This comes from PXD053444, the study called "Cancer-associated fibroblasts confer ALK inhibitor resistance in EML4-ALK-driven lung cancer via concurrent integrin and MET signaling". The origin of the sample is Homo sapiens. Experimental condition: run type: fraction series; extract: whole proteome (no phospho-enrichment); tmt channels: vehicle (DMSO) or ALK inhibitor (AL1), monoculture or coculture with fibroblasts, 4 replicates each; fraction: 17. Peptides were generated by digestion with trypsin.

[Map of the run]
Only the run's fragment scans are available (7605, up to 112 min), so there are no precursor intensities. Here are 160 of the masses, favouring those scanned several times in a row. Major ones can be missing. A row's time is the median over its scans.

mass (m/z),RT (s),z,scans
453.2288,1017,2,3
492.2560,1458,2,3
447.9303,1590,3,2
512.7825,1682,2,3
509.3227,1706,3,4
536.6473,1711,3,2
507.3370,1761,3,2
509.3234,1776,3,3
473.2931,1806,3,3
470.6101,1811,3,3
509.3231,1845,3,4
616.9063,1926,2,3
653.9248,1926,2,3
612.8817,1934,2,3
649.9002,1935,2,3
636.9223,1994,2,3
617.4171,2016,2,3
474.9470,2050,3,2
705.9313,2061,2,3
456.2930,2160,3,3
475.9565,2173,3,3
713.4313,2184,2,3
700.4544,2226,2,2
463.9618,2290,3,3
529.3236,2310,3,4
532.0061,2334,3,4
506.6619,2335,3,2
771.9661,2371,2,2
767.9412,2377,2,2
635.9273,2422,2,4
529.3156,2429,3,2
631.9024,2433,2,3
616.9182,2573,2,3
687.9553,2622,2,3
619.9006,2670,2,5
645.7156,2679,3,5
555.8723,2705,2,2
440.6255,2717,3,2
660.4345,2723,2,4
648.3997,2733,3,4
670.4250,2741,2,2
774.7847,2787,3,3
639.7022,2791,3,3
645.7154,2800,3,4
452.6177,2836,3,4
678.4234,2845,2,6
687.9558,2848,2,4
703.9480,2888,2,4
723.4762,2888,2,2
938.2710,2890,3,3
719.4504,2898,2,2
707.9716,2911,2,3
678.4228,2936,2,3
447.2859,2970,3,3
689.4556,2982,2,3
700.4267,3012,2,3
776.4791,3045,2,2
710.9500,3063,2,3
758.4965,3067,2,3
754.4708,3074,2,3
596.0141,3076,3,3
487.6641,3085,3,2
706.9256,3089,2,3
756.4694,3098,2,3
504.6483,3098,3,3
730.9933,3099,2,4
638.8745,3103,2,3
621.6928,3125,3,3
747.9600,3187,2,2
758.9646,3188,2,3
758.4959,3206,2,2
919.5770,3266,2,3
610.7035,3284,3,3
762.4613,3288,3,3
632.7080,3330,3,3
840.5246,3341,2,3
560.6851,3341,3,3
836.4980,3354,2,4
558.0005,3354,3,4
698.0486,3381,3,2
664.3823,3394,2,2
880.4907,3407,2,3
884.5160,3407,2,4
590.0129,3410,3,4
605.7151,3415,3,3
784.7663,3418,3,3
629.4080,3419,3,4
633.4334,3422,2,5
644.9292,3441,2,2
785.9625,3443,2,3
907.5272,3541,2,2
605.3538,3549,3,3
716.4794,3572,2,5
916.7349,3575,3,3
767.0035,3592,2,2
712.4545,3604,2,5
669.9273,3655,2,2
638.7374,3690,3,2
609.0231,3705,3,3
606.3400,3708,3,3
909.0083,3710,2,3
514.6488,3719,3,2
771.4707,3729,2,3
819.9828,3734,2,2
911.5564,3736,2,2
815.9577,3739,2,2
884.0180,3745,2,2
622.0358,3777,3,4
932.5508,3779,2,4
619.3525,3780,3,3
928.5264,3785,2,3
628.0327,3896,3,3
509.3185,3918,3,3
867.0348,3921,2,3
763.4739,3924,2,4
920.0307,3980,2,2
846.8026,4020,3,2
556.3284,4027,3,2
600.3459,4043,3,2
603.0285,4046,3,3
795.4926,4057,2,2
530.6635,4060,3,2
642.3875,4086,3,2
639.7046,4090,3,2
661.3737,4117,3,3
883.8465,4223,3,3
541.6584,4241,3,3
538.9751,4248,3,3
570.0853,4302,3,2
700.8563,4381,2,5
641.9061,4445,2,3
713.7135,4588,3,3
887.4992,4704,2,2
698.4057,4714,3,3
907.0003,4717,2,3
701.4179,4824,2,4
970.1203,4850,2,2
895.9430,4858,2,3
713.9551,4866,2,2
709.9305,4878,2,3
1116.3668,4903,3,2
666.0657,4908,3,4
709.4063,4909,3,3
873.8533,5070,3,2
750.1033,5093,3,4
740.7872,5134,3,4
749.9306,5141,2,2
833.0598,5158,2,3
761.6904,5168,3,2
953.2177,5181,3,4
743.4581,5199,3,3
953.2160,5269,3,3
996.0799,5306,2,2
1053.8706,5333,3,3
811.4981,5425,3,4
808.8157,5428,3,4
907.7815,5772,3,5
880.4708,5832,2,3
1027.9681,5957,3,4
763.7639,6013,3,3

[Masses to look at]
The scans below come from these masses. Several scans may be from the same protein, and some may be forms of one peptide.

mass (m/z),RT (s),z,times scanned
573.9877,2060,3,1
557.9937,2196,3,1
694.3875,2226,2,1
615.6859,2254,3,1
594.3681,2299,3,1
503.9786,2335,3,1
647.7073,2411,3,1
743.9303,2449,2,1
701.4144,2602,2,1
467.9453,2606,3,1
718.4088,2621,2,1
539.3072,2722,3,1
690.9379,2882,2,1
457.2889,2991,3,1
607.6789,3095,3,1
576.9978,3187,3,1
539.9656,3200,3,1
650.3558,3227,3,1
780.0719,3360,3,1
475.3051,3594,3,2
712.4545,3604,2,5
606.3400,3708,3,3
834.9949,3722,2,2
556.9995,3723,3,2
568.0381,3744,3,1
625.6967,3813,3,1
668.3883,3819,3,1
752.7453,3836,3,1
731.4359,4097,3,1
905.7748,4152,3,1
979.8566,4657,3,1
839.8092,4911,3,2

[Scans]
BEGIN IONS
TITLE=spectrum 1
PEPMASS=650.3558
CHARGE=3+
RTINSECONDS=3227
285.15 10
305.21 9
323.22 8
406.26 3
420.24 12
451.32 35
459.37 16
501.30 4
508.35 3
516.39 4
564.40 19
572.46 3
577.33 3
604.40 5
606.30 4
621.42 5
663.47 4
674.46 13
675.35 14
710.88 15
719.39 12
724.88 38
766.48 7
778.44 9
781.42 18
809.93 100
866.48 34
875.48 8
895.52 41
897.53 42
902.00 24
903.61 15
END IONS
Peptide matches: {"(tmtpro)-TGNAGSRLAC(cam)GVIGIAQ": 0.99}
Protein: Superoxide dismutase [Cu-Zn] (SOD1, P00441)
Peak labels: 809.93 [b14^2], 724.88 [b12^2], 866.48 [b15^2], 902.00 [b16^2], 781.42 [b13^2], 675.35 [b11^2], 305.21 [whole tag], 501.30 [y5], 406.26 [b1], 577.33 [b3]
Probable co-eluting peptide: (tmtpro)-DGEIVGLSGRVLK(tmtpro), charge 3, m/z 651.07; its peaks: 451.32 [y1], 564.40 [y2], 606.30 [b3], 663.47 [y3], 719.39 [b4], 875.48 [b6]

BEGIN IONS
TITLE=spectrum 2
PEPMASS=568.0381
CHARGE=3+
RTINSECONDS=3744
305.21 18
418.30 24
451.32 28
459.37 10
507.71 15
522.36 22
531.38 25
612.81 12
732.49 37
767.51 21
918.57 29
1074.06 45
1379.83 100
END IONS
Peptide matches: {"(tmtpro)-LLPRWPLAK(tmtpro)": 0.98}
Protein: Transmembrane reductase CYB561D2 (CYB561D2, O14569)
Peak labels: 732.49 [y4], 918.57 [y5], 451.32 [y1], 531.38 [b2], 418.30 [b1], 522.36 [y2], 767.51 [b4-NH3], 305.21 [whole tag]

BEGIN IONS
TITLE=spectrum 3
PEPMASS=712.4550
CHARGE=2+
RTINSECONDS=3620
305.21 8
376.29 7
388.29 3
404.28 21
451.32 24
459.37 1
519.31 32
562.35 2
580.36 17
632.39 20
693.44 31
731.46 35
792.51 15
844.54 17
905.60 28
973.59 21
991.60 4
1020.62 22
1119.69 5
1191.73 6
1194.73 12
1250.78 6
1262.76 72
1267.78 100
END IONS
Peptide matches: {"(tmtpro)-VDLVLEK(tmtpro)": 0.99}
Protein: Ganglioside GM2 activator (GM2A, P17900)
Peak labels: 731.46 [b4], 519.31 [b2], 693.44 [y3], 905.60 [y5], 451.32 [y1], 1020.62 [y6], 973.59 [b6], 404.28 [b1], 632.39 [b3], 580.36 [y2], 844.54 [b5], 792.51 [y4], 305.21 [whole tag], 376.29 [a1], 562.35 [y2-H2O]

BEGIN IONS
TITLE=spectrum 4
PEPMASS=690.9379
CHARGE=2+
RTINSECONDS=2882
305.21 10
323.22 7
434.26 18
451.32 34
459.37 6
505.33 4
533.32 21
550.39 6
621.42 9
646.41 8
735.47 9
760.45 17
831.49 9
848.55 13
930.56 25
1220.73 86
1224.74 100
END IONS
Peptide matches: {"(tmtpro)-EVLNAVK(tmtpro)": 0.99}
Protein: RNA polymerase-associated protein CTR9 homolog (CTR9, Q6PD62)
Peak labels: 451.32 [y1], 930.56 [b6], 533.32 [b2], 434.26 [b1], 760.45 [b4], 848.55 [y5], 305.21 [whole tag], 831.49 [b5], 735.47 [y4], 621.42 [y3], 646.41 [b3], 550.39 [y2], 505.33 [a2]

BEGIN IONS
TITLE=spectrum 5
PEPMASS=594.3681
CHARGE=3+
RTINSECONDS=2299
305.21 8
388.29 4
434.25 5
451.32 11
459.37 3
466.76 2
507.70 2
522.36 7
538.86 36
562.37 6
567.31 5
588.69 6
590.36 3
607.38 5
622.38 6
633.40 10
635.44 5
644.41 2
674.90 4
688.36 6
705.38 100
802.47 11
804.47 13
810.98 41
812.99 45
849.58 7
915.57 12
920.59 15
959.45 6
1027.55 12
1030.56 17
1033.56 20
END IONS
Peptide matches: {"(tmtpro)-ERDARTLLAK(tmtpro)": 0.99}
Protein: Nucleolin (NCL, P19338)
Peak labels: 705.38 [b3], 538.86 [y7^2], 1033.56 [b6], 451.32 [y1], 305.21 [whole tag], 522.36 [y2], 849.58 [y5], 688.36 [b3-NH3], 562.37 [a2], 588.69 [p-NH3^3], 434.25 [b1], 635.44 [y3], 590.36 [b2], 466.76 [b5^2]

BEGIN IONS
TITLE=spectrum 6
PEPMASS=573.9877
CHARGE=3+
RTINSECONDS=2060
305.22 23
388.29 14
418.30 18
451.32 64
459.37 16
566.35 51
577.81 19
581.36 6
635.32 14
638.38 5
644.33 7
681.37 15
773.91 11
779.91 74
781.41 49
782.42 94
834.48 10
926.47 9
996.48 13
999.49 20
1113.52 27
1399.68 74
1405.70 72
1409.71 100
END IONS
Peptide matches: {"(tmtpro)-LYGRGSTDDK(tmtpro)": 0.99}
Protein: Cytosolic non-specific dipeptidase (CNDP2, Q96KP4)
Peak labels: 782.42 [y4], 451.32 [y1], 566.35 [y2], 577.81 [b8^2], 418.30 [b1], 681.37 [y3], 635.32 [b9^2], 834.48 [b5-NH3], 926.47 [y6], 581.36 [b2], 638.38 [b3]

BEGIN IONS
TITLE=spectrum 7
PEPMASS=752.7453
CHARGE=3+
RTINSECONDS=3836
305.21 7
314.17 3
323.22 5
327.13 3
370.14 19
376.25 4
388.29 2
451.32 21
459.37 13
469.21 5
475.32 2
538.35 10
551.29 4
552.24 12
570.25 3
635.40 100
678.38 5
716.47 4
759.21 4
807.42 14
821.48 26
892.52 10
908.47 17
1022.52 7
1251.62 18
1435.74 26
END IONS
Peptide matches: {"(tmtpro)-IMEETNTQIAWPSK(tmtpro)": 0.99}
Protein: Protein bicaudal C homolog 1 (BICC1, Q9H694)
Peak labels: 635.40 [y3], 1435.74 [b10], 821.48 [y4], 451.32 [y1], 1251.62 [b8], 908.47 [b5], 807.42 [b4], 538.35 [y2], 892.52 [y5], 305.21 [whole tag], 1022.52 [b6], 678.38 [b3]

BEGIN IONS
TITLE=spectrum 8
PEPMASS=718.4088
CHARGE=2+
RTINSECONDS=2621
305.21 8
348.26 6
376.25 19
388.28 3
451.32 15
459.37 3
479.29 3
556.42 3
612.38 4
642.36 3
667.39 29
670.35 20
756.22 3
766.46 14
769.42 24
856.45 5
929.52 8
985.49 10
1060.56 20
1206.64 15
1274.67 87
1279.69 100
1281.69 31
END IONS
Peptide matches: {"(tmtpro)-AMYVSEK(tmtpro)": 0.99}
Protein: Mitochondrial 10-formyltetrahydrofolate dehydrogenase (ALDH1L2, Q3SY69)
Peak labels: 667.39 [y3], 769.42 [b4], 670.35 [b3], 1060.56 [y6], 376.25 [b1], 451.32 [y1], 766.46 [y4], 985.49 [b6], 929.52 [y5], 305.21 [whole tag], 348.26 [a1], 856.45 [b5], 642.36 [a3], 479.29 [a2]

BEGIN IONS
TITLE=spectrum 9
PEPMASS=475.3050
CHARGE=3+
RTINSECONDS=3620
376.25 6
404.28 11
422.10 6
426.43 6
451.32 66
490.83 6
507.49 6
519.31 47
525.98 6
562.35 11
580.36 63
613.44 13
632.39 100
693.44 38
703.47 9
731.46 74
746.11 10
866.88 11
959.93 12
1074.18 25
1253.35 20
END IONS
The same neutral mass as scan 3, in a different charge state and at about the same time. Shared peaks include that scan's b1, b2, b3, b4, y1, y2 and y3.
Peptide matches: {"(tmtpro)-VDLVLEK(tmtpro)": 0.99}
Protein: Ganglioside GM2 activator (GM2A, P17900)
Peak labels: 632.39 [b3], 731.46 [b4], 451.32 [y1], 580.36 [y2], 519.31 [b2], 693.44 [y3], 404.28 [b1], 562.35 [y2-H2O], 703.47 [a4]

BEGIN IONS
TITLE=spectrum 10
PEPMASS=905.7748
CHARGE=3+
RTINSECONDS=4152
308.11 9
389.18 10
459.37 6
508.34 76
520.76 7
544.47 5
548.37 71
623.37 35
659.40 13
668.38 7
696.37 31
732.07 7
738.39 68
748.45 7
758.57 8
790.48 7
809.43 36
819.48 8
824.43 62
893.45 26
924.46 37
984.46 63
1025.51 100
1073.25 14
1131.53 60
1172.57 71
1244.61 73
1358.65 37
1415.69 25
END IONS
Peptide matches: {"(tmtpro)-MPYQC(cam)FINGQFTDADDGK(tmtpro)": 0.99}
Protein: Mitochondrial 10-formyltetrahydrofolate dehydrogenase (ALDH1L2, Q3SY69)
Peak labels: 1025.51 [y7], 508.34 [y2], 1244.61 [b7], 1172.57 [y8], 738.39 [y4], 984.46 [b5], 824.43 [b4], 1131.53 [b6], 924.46 [y6], 1358.65 [b8], 809.43 [y5], 623.37 [y3], 696.37 [b3], 1415.69 [b9], 389.18 [int(PYQ)], 308.11 [int(C(cam)F)], 668.38 [a3]

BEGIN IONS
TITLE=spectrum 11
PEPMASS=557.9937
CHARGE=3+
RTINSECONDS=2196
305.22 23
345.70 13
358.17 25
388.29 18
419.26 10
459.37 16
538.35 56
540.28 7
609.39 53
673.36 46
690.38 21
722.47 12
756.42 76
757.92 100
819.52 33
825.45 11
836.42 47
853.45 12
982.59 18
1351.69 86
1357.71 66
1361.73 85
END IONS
Peptide matches: {"(tmtpro)-NRDYPLASK(tmtpro)": 0.99}
Protein: Inosine-5'-monophosphate dehydrogenase 2 (IMPDH2, P12268) (or a close relative)
Peak labels: 538.35 [y2], 609.39 [y3], 836.42 [b4-NH3], 673.36 [b3-NH3], 819.52 [y5], 690.38 [b3], 982.59 [y6], 345.70 [b3^2], 722.47 [y4], 853.45 [b4], 825.45 [a4], 419.26 [b1]

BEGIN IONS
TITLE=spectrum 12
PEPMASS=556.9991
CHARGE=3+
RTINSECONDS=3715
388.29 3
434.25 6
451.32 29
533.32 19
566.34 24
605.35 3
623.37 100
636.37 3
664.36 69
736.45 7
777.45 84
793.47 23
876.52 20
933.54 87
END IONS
Peptide matches: {"(tmtpro)-EVMLVGIGDK(tmtpro)": 0.99}
Protein: ATP synthase F(1) complex subunit gamma, mitochondrial (ATP5F1C, P36542)
Peak labels: 623.37 [y3], 933.54 [b6], 777.45 [b4], 664.36 [b3], 451.32 [y1], 566.34 [y2], 793.47 [y5], 876.52 [b5], 533.32 [b2], 736.45 [y4], 434.25 [b1], 605.35 [y3-H2O], 636.37 [a3]

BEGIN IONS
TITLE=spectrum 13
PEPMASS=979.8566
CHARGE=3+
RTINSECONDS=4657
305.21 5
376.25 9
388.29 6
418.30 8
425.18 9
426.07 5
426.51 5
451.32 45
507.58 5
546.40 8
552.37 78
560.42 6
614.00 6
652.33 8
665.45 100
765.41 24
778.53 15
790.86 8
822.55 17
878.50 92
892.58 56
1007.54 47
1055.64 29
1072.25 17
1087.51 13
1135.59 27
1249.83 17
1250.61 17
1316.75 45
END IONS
Peptide matches: {"(tmtpro)-AEM(ox)IIEQNTDGVNFYNILTK(tmtpro)": 0.99}
Protein: Retinoid-inducible serine carboxypeptidase (SCPEP1, Q9HB40)
Peak labels: 665.45 [y3], 878.50 [b5], 552.37 [y2], 892.58 [y5], 1007.54 [b6], 451.32 [y1], 1316.75 [y8], 1055.64 [y6], 1135.59 [b7], 765.41 [b4], 778.53 [y4], 376.25 [b1], 425.18 [int(NFY)], 652.33 [b3], 305.21 [whole tag]

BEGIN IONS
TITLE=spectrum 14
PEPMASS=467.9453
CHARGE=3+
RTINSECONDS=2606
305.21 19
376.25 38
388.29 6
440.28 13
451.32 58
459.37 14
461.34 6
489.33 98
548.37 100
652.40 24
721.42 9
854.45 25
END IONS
Peptide matches: {"(tmtpro)-ALYSDPK(tmtpro)": 0.99}
Protein: Retinoid-inducible serine carboxypeptidase (SCPEP1, Q9HB40)
Peak labels: 548.37 [y2], 489.33 [b2], 451.32 [y1], 376.25 [b1], 854.45 [b5], 652.40 [b3], 305.21 [whole tag], 721.42 [b4-H2O], 461.34 [a2]

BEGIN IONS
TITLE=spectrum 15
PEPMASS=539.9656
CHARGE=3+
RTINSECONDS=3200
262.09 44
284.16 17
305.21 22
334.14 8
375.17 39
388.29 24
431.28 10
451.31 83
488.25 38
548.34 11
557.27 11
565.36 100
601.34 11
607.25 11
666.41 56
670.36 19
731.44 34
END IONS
Peptide matches: {"TC(cam)LLISYTTNK(tmtpro)": 0.99}
Protein: Cell division control protein 42 homolog (CDC42, P60953)
Peak labels: 565.36 [y2], 666.41 [y3], 262.09 [b2], 375.17 [b3], 488.25 [b4], 305.21 [whole tag], 670.36 [b6-H2O], 548.34 [y2-NH3], 601.34 [b5]

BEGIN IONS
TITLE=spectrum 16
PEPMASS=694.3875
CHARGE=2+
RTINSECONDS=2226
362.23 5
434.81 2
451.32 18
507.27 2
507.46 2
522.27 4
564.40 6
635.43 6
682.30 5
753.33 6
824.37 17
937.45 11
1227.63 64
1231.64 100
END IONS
Peptide matches: {"(tmtpro)-GC(cam)C(cam)AALK(tmtpro)": 0.99}
Protein: S-adenosylhomocysteine hydrolase-like protein 1 (AHCYL1, O43865) (or a close relative)
Peak labels: 451.32 [y1], 824.37 [b5], 937.45 [b6], 753.33 [b4], 635.43 [y3], 564.40 [y2], 682.30 [b3], 362.23 [b1], 522.27 [b2]

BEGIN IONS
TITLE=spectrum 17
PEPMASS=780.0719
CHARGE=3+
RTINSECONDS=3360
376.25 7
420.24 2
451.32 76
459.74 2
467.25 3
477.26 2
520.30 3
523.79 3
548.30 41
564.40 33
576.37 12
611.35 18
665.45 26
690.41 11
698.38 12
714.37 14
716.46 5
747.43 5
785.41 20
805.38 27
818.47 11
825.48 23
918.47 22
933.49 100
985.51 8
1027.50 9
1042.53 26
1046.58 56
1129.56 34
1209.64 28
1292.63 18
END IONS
Peptide matches: {"(tmtpro)-ASLNGADIYSGC(cam)C(cam)TLK(tmtpro)": 0.99}
Protein: Heterogeneous nuclear ribonucleoprotein L (HNRNPL, P14866)
Peak labels: 933.49 [b7], 451.32 [y1], 1046.58 [b8], 1129.56 [y7], 564.40 [y2], 1209.64 [b9], 665.45 [y3], 1042.53 [y6], 825.48 [y4], 1292.63 [y8], 576.37 [b3], 690.41 [b4], 818.47 [b6], 985.51 [y5], 376.25 [b1], 747.43 [b5]

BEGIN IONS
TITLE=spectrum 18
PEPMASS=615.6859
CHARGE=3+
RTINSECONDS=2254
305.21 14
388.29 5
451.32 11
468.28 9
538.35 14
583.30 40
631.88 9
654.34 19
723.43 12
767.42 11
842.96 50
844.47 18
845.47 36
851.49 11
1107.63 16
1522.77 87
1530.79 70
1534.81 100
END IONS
Peptide matches: {"(tmtpro)-YDAIARQGQSK(tmtpro)": 0.99}
Protein: SNW domain-containing protein 1 (SNW1, Q13573)
Peak labels: 583.30 [b2], 654.34 [b3], 538.35 [y2], 305.21 [whole tag], 723.43 [y4], 851.49 [y5], 767.42 [b4], 451.32 [y1], 631.88 [y9^2], 468.28 [b1]

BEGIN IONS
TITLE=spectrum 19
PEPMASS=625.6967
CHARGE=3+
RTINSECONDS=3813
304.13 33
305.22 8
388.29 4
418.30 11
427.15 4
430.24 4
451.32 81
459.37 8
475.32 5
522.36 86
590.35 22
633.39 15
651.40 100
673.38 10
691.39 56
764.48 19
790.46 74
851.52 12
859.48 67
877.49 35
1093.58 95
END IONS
Peptide matches: {"(tmtpro)-IGDTVSFSIEAK(tmtpro)": 0.99}
Protein: Integrin beta-3 (ITGB3, P05106)
Peak labels: 651.40 [y3], 1093.58 [b8-H2O], 522.36 [y2], 451.32 [y1], 790.46 [b5], 859.48 [b6-H2O], 691.39 [b4], 877.49 [b6], 590.35 [b3], 764.48 [y4], 633.39 [y3-H2O], 851.52 [y5], 418.30 [b1], 673.38 [b4-H2O], 305.22 [whole tag], 475.32 [b2]

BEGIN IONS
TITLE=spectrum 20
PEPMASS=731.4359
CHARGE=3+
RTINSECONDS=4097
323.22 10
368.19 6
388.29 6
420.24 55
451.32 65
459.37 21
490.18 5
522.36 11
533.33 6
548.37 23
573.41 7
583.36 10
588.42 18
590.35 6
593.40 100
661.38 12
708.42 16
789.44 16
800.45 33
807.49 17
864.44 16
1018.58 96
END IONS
Peptide matches: {"(tmtpro)-DLGAQLDRLVVDAAK(tmtpro)": 0.99}
Protein: Arf-GAP with coiled-coil, ANK repeat and PH domain-containing protein 2 (ACAP2, Q15057)
Peak labels: 593.40 [y3], 451.32 [y1], 420.24 [b1], 800.45 [b12^2], 807.49 [y5], 789.44 [b5], 708.42 [y4], 661.38 [b4], 522.36 [y2], 533.33 [b2], 590.35 [b3]

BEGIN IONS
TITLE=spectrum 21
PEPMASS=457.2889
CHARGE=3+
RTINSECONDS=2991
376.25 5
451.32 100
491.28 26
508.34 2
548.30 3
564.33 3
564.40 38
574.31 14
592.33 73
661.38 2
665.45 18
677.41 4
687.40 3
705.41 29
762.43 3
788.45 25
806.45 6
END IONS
Peptide matches: {"(tmtpro)-ADTLTLK(tmtpro)": 0.99}
Protein: Septin-2 (SEPTIN2, Q15019)
Peak labels: 451.32 [y1], 592.33 [b3], 564.40 [y2], 705.41 [b4], 491.28 [b2], 788.45 [b5-H2O], 665.45 [y3], 574.31 [b3-H2O], 806.45 [b5], 376.25 [b1], 677.41 [a4], 687.40 [b4-H2O], 564.33 [a3]

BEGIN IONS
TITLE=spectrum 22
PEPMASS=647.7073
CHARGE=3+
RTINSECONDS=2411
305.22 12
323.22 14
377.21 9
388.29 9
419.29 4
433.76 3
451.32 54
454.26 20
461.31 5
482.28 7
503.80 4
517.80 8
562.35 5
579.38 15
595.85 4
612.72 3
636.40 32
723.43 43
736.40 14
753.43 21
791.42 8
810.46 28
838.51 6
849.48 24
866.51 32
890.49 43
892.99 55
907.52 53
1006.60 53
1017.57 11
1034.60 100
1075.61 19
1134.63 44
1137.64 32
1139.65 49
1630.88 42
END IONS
Peptide matches: {"(tmtpro)-RYELPAPSSGQK(tmtpro)": 0.99}
Protein: Pre-mRNA-splicing factor SPF27 (BCAS2, O75934)
Peak labels: 1034.60 [b6], 451.32 [y1], 907.52 [y6], 1006.60 [a6], 890.49 [y6-NH3], 723.43 [y4], 866.51 [b4], 636.40 [y3], 810.46 [y5], 849.48 [b4-NH3], 753.43 [b3], 454.26 [y6^2], 1075.61 [y8], 579.38 [y2], 736.40 [b3-NH3], 305.22 [whole tag], 1017.57 [b6-NH3], 377.21 [b3^2], 517.80 [b6^2], 482.28 [b5^2], 838.51 [a4], 461.31 [b1], 562.35 [y2-NH3], 433.76 [b4^2]

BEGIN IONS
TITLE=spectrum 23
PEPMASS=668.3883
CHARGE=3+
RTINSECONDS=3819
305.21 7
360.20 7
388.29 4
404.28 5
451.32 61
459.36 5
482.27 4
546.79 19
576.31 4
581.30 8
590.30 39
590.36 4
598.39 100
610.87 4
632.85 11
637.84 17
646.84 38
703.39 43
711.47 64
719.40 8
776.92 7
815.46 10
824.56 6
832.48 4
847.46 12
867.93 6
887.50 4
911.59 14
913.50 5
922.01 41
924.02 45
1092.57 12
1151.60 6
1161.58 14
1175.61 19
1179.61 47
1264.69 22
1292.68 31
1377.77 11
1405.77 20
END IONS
Peptide matches: {"(tmtpro)-REEIMESILFK(tmtpro)": 0.99}
Protein: Ataxin-2 (ATXN2, Q99700)
Peak labels: 598.39 [y2], 711.47 [y3], 451.32 [y1], 1179.61 [b7], 703.39 [b9^2], 590.30 [b7^2], 646.84 [b8^2], 1292.68 [b8], 1264.69 [a8], 1405.77 [b9], 546.79 [b6^2], 637.84 [b8-H2O^2], 1161.58 [b7-H2O], 911.59 [y5], 1092.57 [b6], 1377.77 [a9], 815.46 [b4-NH3], 581.30 [b7-H2O^2], 719.40 [b3], 360.20 [b3^2], 305.21 [whole tag], 776.92 [b10^2], 824.56 [y4], 1151.60 [a7], 482.27 [b5^2], 590.36 [b2], 832.48 [b4]

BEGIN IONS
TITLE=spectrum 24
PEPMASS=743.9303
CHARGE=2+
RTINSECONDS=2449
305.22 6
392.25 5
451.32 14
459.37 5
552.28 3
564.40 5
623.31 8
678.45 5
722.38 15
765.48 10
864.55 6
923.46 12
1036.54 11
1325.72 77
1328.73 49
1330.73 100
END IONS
Peptide matches: {"(tmtpro)-SC(cam)AVSNLK(tmtpro)": 0.99}
Protein: Mitochondrial 10-formyltetrahydrofolate dehydrogenase (ALDH1L2, Q3SY69)
Peak labels: 722.38 [b4], 451.32 [y1], 923.46 [b6], 1036.54 [b7], 765.48 [y4], 623.31 [b3], 305.22 [whole tag], 864.55 [y5], 392.25 [b1], 678.45 [y3], 564.40 [y2], 552.28 [b2]

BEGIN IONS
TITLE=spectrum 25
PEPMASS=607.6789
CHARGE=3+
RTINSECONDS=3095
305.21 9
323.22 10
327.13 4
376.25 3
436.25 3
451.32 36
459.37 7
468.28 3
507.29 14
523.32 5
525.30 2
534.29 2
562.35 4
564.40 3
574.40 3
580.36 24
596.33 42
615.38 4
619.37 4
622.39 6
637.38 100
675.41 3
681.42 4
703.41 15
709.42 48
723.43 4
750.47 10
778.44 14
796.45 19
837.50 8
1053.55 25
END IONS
Peptide matches: {"(tmtpro)-YGAISTSSLGEK(tmtpro)": 0.99}
Protein: Protein bicaudal C homolog 1 (BICC1, Q9H694)
Peak labels: 637.38 [y3], 709.42 [b4], 596.33 [b3], 451.32 [y1], 1053.55 [b8-H2O], 580.36 [y2], 796.45 [b5], 507.29 [b2-H2O], 778.44 [b5-H2O], 750.47 [y4], 305.21 [whole tag], 837.50 [y5], 681.42 [a4], 562.35 [y2-H2O], 619.37 [y3-H2O], 468.28 [b1], 525.30 [b2]

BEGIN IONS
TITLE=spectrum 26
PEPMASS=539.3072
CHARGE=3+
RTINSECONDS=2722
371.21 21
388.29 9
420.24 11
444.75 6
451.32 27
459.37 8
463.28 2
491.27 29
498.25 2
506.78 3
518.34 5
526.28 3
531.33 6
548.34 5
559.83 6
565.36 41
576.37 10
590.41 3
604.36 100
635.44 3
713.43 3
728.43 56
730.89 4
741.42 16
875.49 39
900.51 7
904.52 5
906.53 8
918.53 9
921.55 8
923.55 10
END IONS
Peptide matches: {"(tmtpro)-DAIHFYNK(tmtpro)": 0.99}
Protein: Stress-induced-phosphoprotein 1 (STIP1, P31948)
Peak labels: 604.36 [b3], 728.43 [y3], 565.36 [y2], 875.49 [y4], 491.27 [b2], 451.32 [y1], 371.21 [b4^2], 741.42 [b4], 420.24 [b1], 576.37 [a3], 444.75 [b5^2], 548.34 [y2-NH3], 713.43 [a4], 506.78 [y5^2], 526.28 [b6^2], 463.28 [a2]

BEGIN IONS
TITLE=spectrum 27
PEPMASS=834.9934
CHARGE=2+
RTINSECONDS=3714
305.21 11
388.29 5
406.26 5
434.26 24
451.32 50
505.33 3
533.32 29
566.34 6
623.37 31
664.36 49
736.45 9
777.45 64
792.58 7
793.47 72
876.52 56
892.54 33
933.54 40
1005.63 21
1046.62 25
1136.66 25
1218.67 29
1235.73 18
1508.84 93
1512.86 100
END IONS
The same neutral mass as scan 12, in a different charge state and at about the same time. The peaks in common include scan 12's b4, b5, b6, y1, y2, y3, y4 and y5.
Peptide matches: {"(tmtpro)-EVMLVGIGDK(tmtpro)": 0.99}
Protein: ATP synthase F(1) complex subunit gamma, mitochondrial (ATP5F1C, P36542)
Peak labels: 793.47 [y5], 777.45 [b4], 876.52 [b5], 451.32 [y1], 664.36 [b3], 933.54 [b6], 892.54 [y6], 623.37 [y3], 1218.67 [b9], 1046.62 [b7], 1136.66 [y8], 434.26 [b1], 1005.63 [y7], 1235.73 [y9], 305.21 [whole tag], 736.45 [y4], 566.34 [y2], 406.26 [a1], 505.33 [a2]

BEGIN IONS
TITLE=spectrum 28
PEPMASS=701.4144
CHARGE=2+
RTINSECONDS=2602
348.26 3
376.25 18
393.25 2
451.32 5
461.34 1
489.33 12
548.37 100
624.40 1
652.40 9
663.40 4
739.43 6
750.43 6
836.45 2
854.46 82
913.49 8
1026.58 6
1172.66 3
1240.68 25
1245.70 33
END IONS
The same neutral mass as scan 14, at another charge and at about the same time. Shared peaks include that scan's b1, b2, b3, b5, y1 and y2.
Peptide matches: {"(tmtpro)-ALYSDPK(tmtpro)": 0.99}
Protein: Retinoid-inducible serine carboxypeptidase (SCPEP1, Q9HB40)
Peak labels: 548.37 [y2], 854.46 [b5], 376.25 [b1], 489.33 [b2], 652.40 [b3], 913.49 [y5], 1026.58 [y6], 750.43 [y4], 739.43 [b4], 451.32 [y1], 663.40 [y3], 348.26 [a1], 836.45 [b5-H2O], 624.40 [a3], 461.34 [a2]

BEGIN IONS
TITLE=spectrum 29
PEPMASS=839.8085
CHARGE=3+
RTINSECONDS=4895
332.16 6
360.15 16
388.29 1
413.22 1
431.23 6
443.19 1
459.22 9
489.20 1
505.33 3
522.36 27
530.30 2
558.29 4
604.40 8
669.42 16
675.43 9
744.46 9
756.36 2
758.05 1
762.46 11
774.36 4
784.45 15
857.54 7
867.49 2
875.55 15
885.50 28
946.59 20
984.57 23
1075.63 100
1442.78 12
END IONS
Peptide matches: {"(tmtpro)-SLVASLAEPDFVVTDFAK(tmtpro)": 0.99}
Protein: Ubiquitin-like modifier-activating enzyme 1 (UBA1, P22314)
Peak labels: 1075.63 [b8], 885.50 [y5], 522.36 [y2], 984.57 [y6], 946.59 [b7], 669.42 [y3], 360.15 [int(PDF)], 875.55 [b6], 784.45 [y4], 1442.78 [y10], 762.46 [b5], 459.22 [int(PDFV)], 744.46 [b5-H2O], 675.43 [b4], 604.40 [b3], 857.54 [b6-H2O], 558.29 [int(PDFVV)], 505.33 [b2], 867.49 [y5-H2O], 489.20 [int(EPDF)]

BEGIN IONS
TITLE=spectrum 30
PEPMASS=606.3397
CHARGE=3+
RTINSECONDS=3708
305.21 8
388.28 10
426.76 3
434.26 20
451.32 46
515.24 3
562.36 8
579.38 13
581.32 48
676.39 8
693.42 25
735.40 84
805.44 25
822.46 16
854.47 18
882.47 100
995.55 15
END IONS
Peptide matches: {"(tmtpro)-EFPGFLENQK(tmtpro)": 0.99}
Protein: Protein S100-A10 (S100A10, P60903)
Peak labels: 882.47 [b5], 735.40 [b4], 581.32 [b2], 451.32 [y1], 805.44 [y4-NH3], 693.42 [y3], 434.26 [b1], 854.47 [a5], 822.46 [y4], 995.55 [b6], 579.38 [y2], 305.21 [whole tag], 562.36 [y2-NH3], 676.39 [y3-NH3]

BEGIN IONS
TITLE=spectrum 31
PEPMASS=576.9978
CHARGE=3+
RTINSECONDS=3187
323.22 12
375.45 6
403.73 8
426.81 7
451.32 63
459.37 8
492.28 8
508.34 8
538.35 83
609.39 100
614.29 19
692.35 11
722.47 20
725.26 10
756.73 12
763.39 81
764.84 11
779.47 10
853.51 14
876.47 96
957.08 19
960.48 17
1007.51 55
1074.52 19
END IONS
Peptide matches: {"(tmtpro)-DGNTALMIASK(tmtpro)": 0.99}
Protein: Kinase D-interacting substrate of 220 kDa (KIDINS220, Q9ULH0)
Peak labels: 609.39 [y3], 876.47 [b6], 538.35 [y2], 763.39 [b5], 451.32 [y1], 1007.51 [b7], 722.47 [y4], 853.51 [y5], 692.35 [b4]

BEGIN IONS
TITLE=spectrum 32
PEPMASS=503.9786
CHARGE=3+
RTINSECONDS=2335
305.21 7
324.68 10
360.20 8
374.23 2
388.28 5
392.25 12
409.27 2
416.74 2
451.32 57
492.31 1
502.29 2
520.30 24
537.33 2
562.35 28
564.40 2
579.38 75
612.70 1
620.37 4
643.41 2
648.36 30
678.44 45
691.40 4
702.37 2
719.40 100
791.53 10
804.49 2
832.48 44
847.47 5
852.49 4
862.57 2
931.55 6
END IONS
Peptide matches: {"(tmtpro)-SQQALVQK(tmtpro)": 0.99}
Protein: ATP synthase peripheral stalk subunit b, mitochondrial (ATP5PB, P24539)
Peak labels: 719.40 [b4], 579.38 [y2], 451.32 [y1], 678.44 [y3], 832.48 [b5], 648.36 [b3], 562.35 [y2-NH3], 520.30 [b2], 392.25 [b1], 791.53 [y4], 305.21 [whole tag], 931.55 [b6], 620.37 [a3], 691.40 [a4], 862.57 [y5], 804.49 [a5], 502.29 [b2-H2O], 702.37 [b4-NH3], 492.31 [a2]

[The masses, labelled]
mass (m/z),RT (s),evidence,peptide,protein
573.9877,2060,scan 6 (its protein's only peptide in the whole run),(tmtpro)-LYGRGSTDDK(tmtpro),CNDP2 (rests on one peptide)
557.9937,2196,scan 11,(tmtpro)-NRDYPLASK(tmtpro),IMPDH2 (or a close relative)
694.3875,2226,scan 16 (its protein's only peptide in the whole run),(tmtpro)-GC(cam)C(cam)AALK(tmtpro),AHCYL1 (or a close relative) (rests on one peptide)
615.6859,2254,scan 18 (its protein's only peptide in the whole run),(tmtpro)-YDAIARQGQSK(tmtpro),SNW1 (rests on one peptide)
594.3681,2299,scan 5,(tmtpro)-ERDARTLLAK(tmtpro),NCL
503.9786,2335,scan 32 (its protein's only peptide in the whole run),(tmtpro)-SQQALVQK(tmtpro),ATP5PB (rests on one peptide)
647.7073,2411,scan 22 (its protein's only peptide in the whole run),(tmtpro)-RYELPAPSSGQK(tmtpro),BCAS2 (rests on one peptide)
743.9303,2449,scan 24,(tmtpro)-SC(cam)AVSNLK(tmtpro),ALDH1L2
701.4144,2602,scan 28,(tmtpro)-ALYSDPK(tmtpro),SCPEP1
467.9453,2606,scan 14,(tmtpro)-ALYSDPK(tmtpro),SCPEP1
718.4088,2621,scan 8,(tmtpro)-AMYVSEK(tmtpro),ALDH1L2
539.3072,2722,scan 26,(tmtpro)-DAIHFYNK(tmtpro),STIP1
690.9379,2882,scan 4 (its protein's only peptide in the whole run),(tmtpro)-EVLNAVK(tmtpro),CTR9 (rests on one peptide)
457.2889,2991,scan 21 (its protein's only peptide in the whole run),(tmtpro)-ADTLTLK(tmtpro),SEPTIN2 (rests on one peptide)
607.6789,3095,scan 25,(tmtpro)-YGAISTSSLGEK(tmtpro),BICC1
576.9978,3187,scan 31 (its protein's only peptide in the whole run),(tmtpro)-DGNTALMIASK(tmtpro),KIDINS220 (rests on one peptide)
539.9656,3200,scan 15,TC(cam)LLISYTTNK(tmtpro),CDC42
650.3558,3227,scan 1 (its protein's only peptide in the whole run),(tmtpro)-TGNAGSRLAC(cam)GVIGIAQ,SOD1 (rests on one peptide)
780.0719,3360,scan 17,(tmtpro)-ASLNGADIYSGC(cam)C(cam)TLK(tmtpro),HNRNPL
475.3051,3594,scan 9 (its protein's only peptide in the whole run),(tmtpro)-VDLVLEK(tmtpro),GM2A (rests on one peptide)
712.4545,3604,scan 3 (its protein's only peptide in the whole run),(tmtpro)-VDLVLEK(tmtpro),GM2A (rests on one peptide)
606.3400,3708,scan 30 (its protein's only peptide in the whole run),(tmtpro)-EFPGFLENQK(tmtpro),S100A10 (rests on one peptide)
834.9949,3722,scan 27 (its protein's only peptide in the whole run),(tmtpro)-EVMLVGIGDK(tmtpro),ATP5F1C (rests on one peptide)
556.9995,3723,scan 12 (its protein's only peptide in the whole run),(tmtpro)-EVMLVGIGDK(tmtpro),ATP5F1C (rests on one peptide)
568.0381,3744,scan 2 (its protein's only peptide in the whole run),(tmtpro)-LLPRWPLAK(tmtpro),CYB561D2 (rests on one peptide)
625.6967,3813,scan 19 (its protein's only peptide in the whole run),(tmtpro)-IGDTVSFSIEAK(tmtpro),ITGB3 (rests on one peptide)
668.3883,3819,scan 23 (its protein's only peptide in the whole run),(tmtpro)-REEIMESILFK(tmtpro),ATXN2 (rests on one peptide)
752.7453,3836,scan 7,(tmtpro)-IMEETNTQIAWPSK(tmtpro),BICC1
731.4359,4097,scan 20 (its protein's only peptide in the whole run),(tmtpro)-DLGAQLDRLVVDAAK(tmtpro),ACAP2 (rests on one peptide)
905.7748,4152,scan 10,(tmtpro)-MPYQC(cam)FINGQFTDADDGK(tmtpro),ALDH1L2
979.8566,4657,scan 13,(tmtpro)-AEM(ox)IIEQNTDGVNFYNILTK(tmtpro),SCPEP1
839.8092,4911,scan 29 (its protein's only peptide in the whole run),(tmtpro)-SLVASLAEPDFVVTDFAK(tmtpro),UBA1 (rests on one peptide)

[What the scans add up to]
- Scans 7 and 25: 2 peptides of Protein bicaudal C homolog 1 (BICC1, Q9H694). These scans cover residues 80-93 and 581-592 of its 974 residues.
- Scans 8, 10 and 24: 3 peptides of Mitochondrial 10-formyltetrahydrofolate dehydrogenase (ALDH1L2, Q3SY69). These scans cover residues 441-458, 682-689 and 867-873 of its 923 residues.
- Scans 13, 14 and 28: 2 peptides of Retinoid-inducible serine carboxypeptidase (SCPEP1, Q9HB40). These scans cover residues 256-275 and 401-407 of its 452 residues.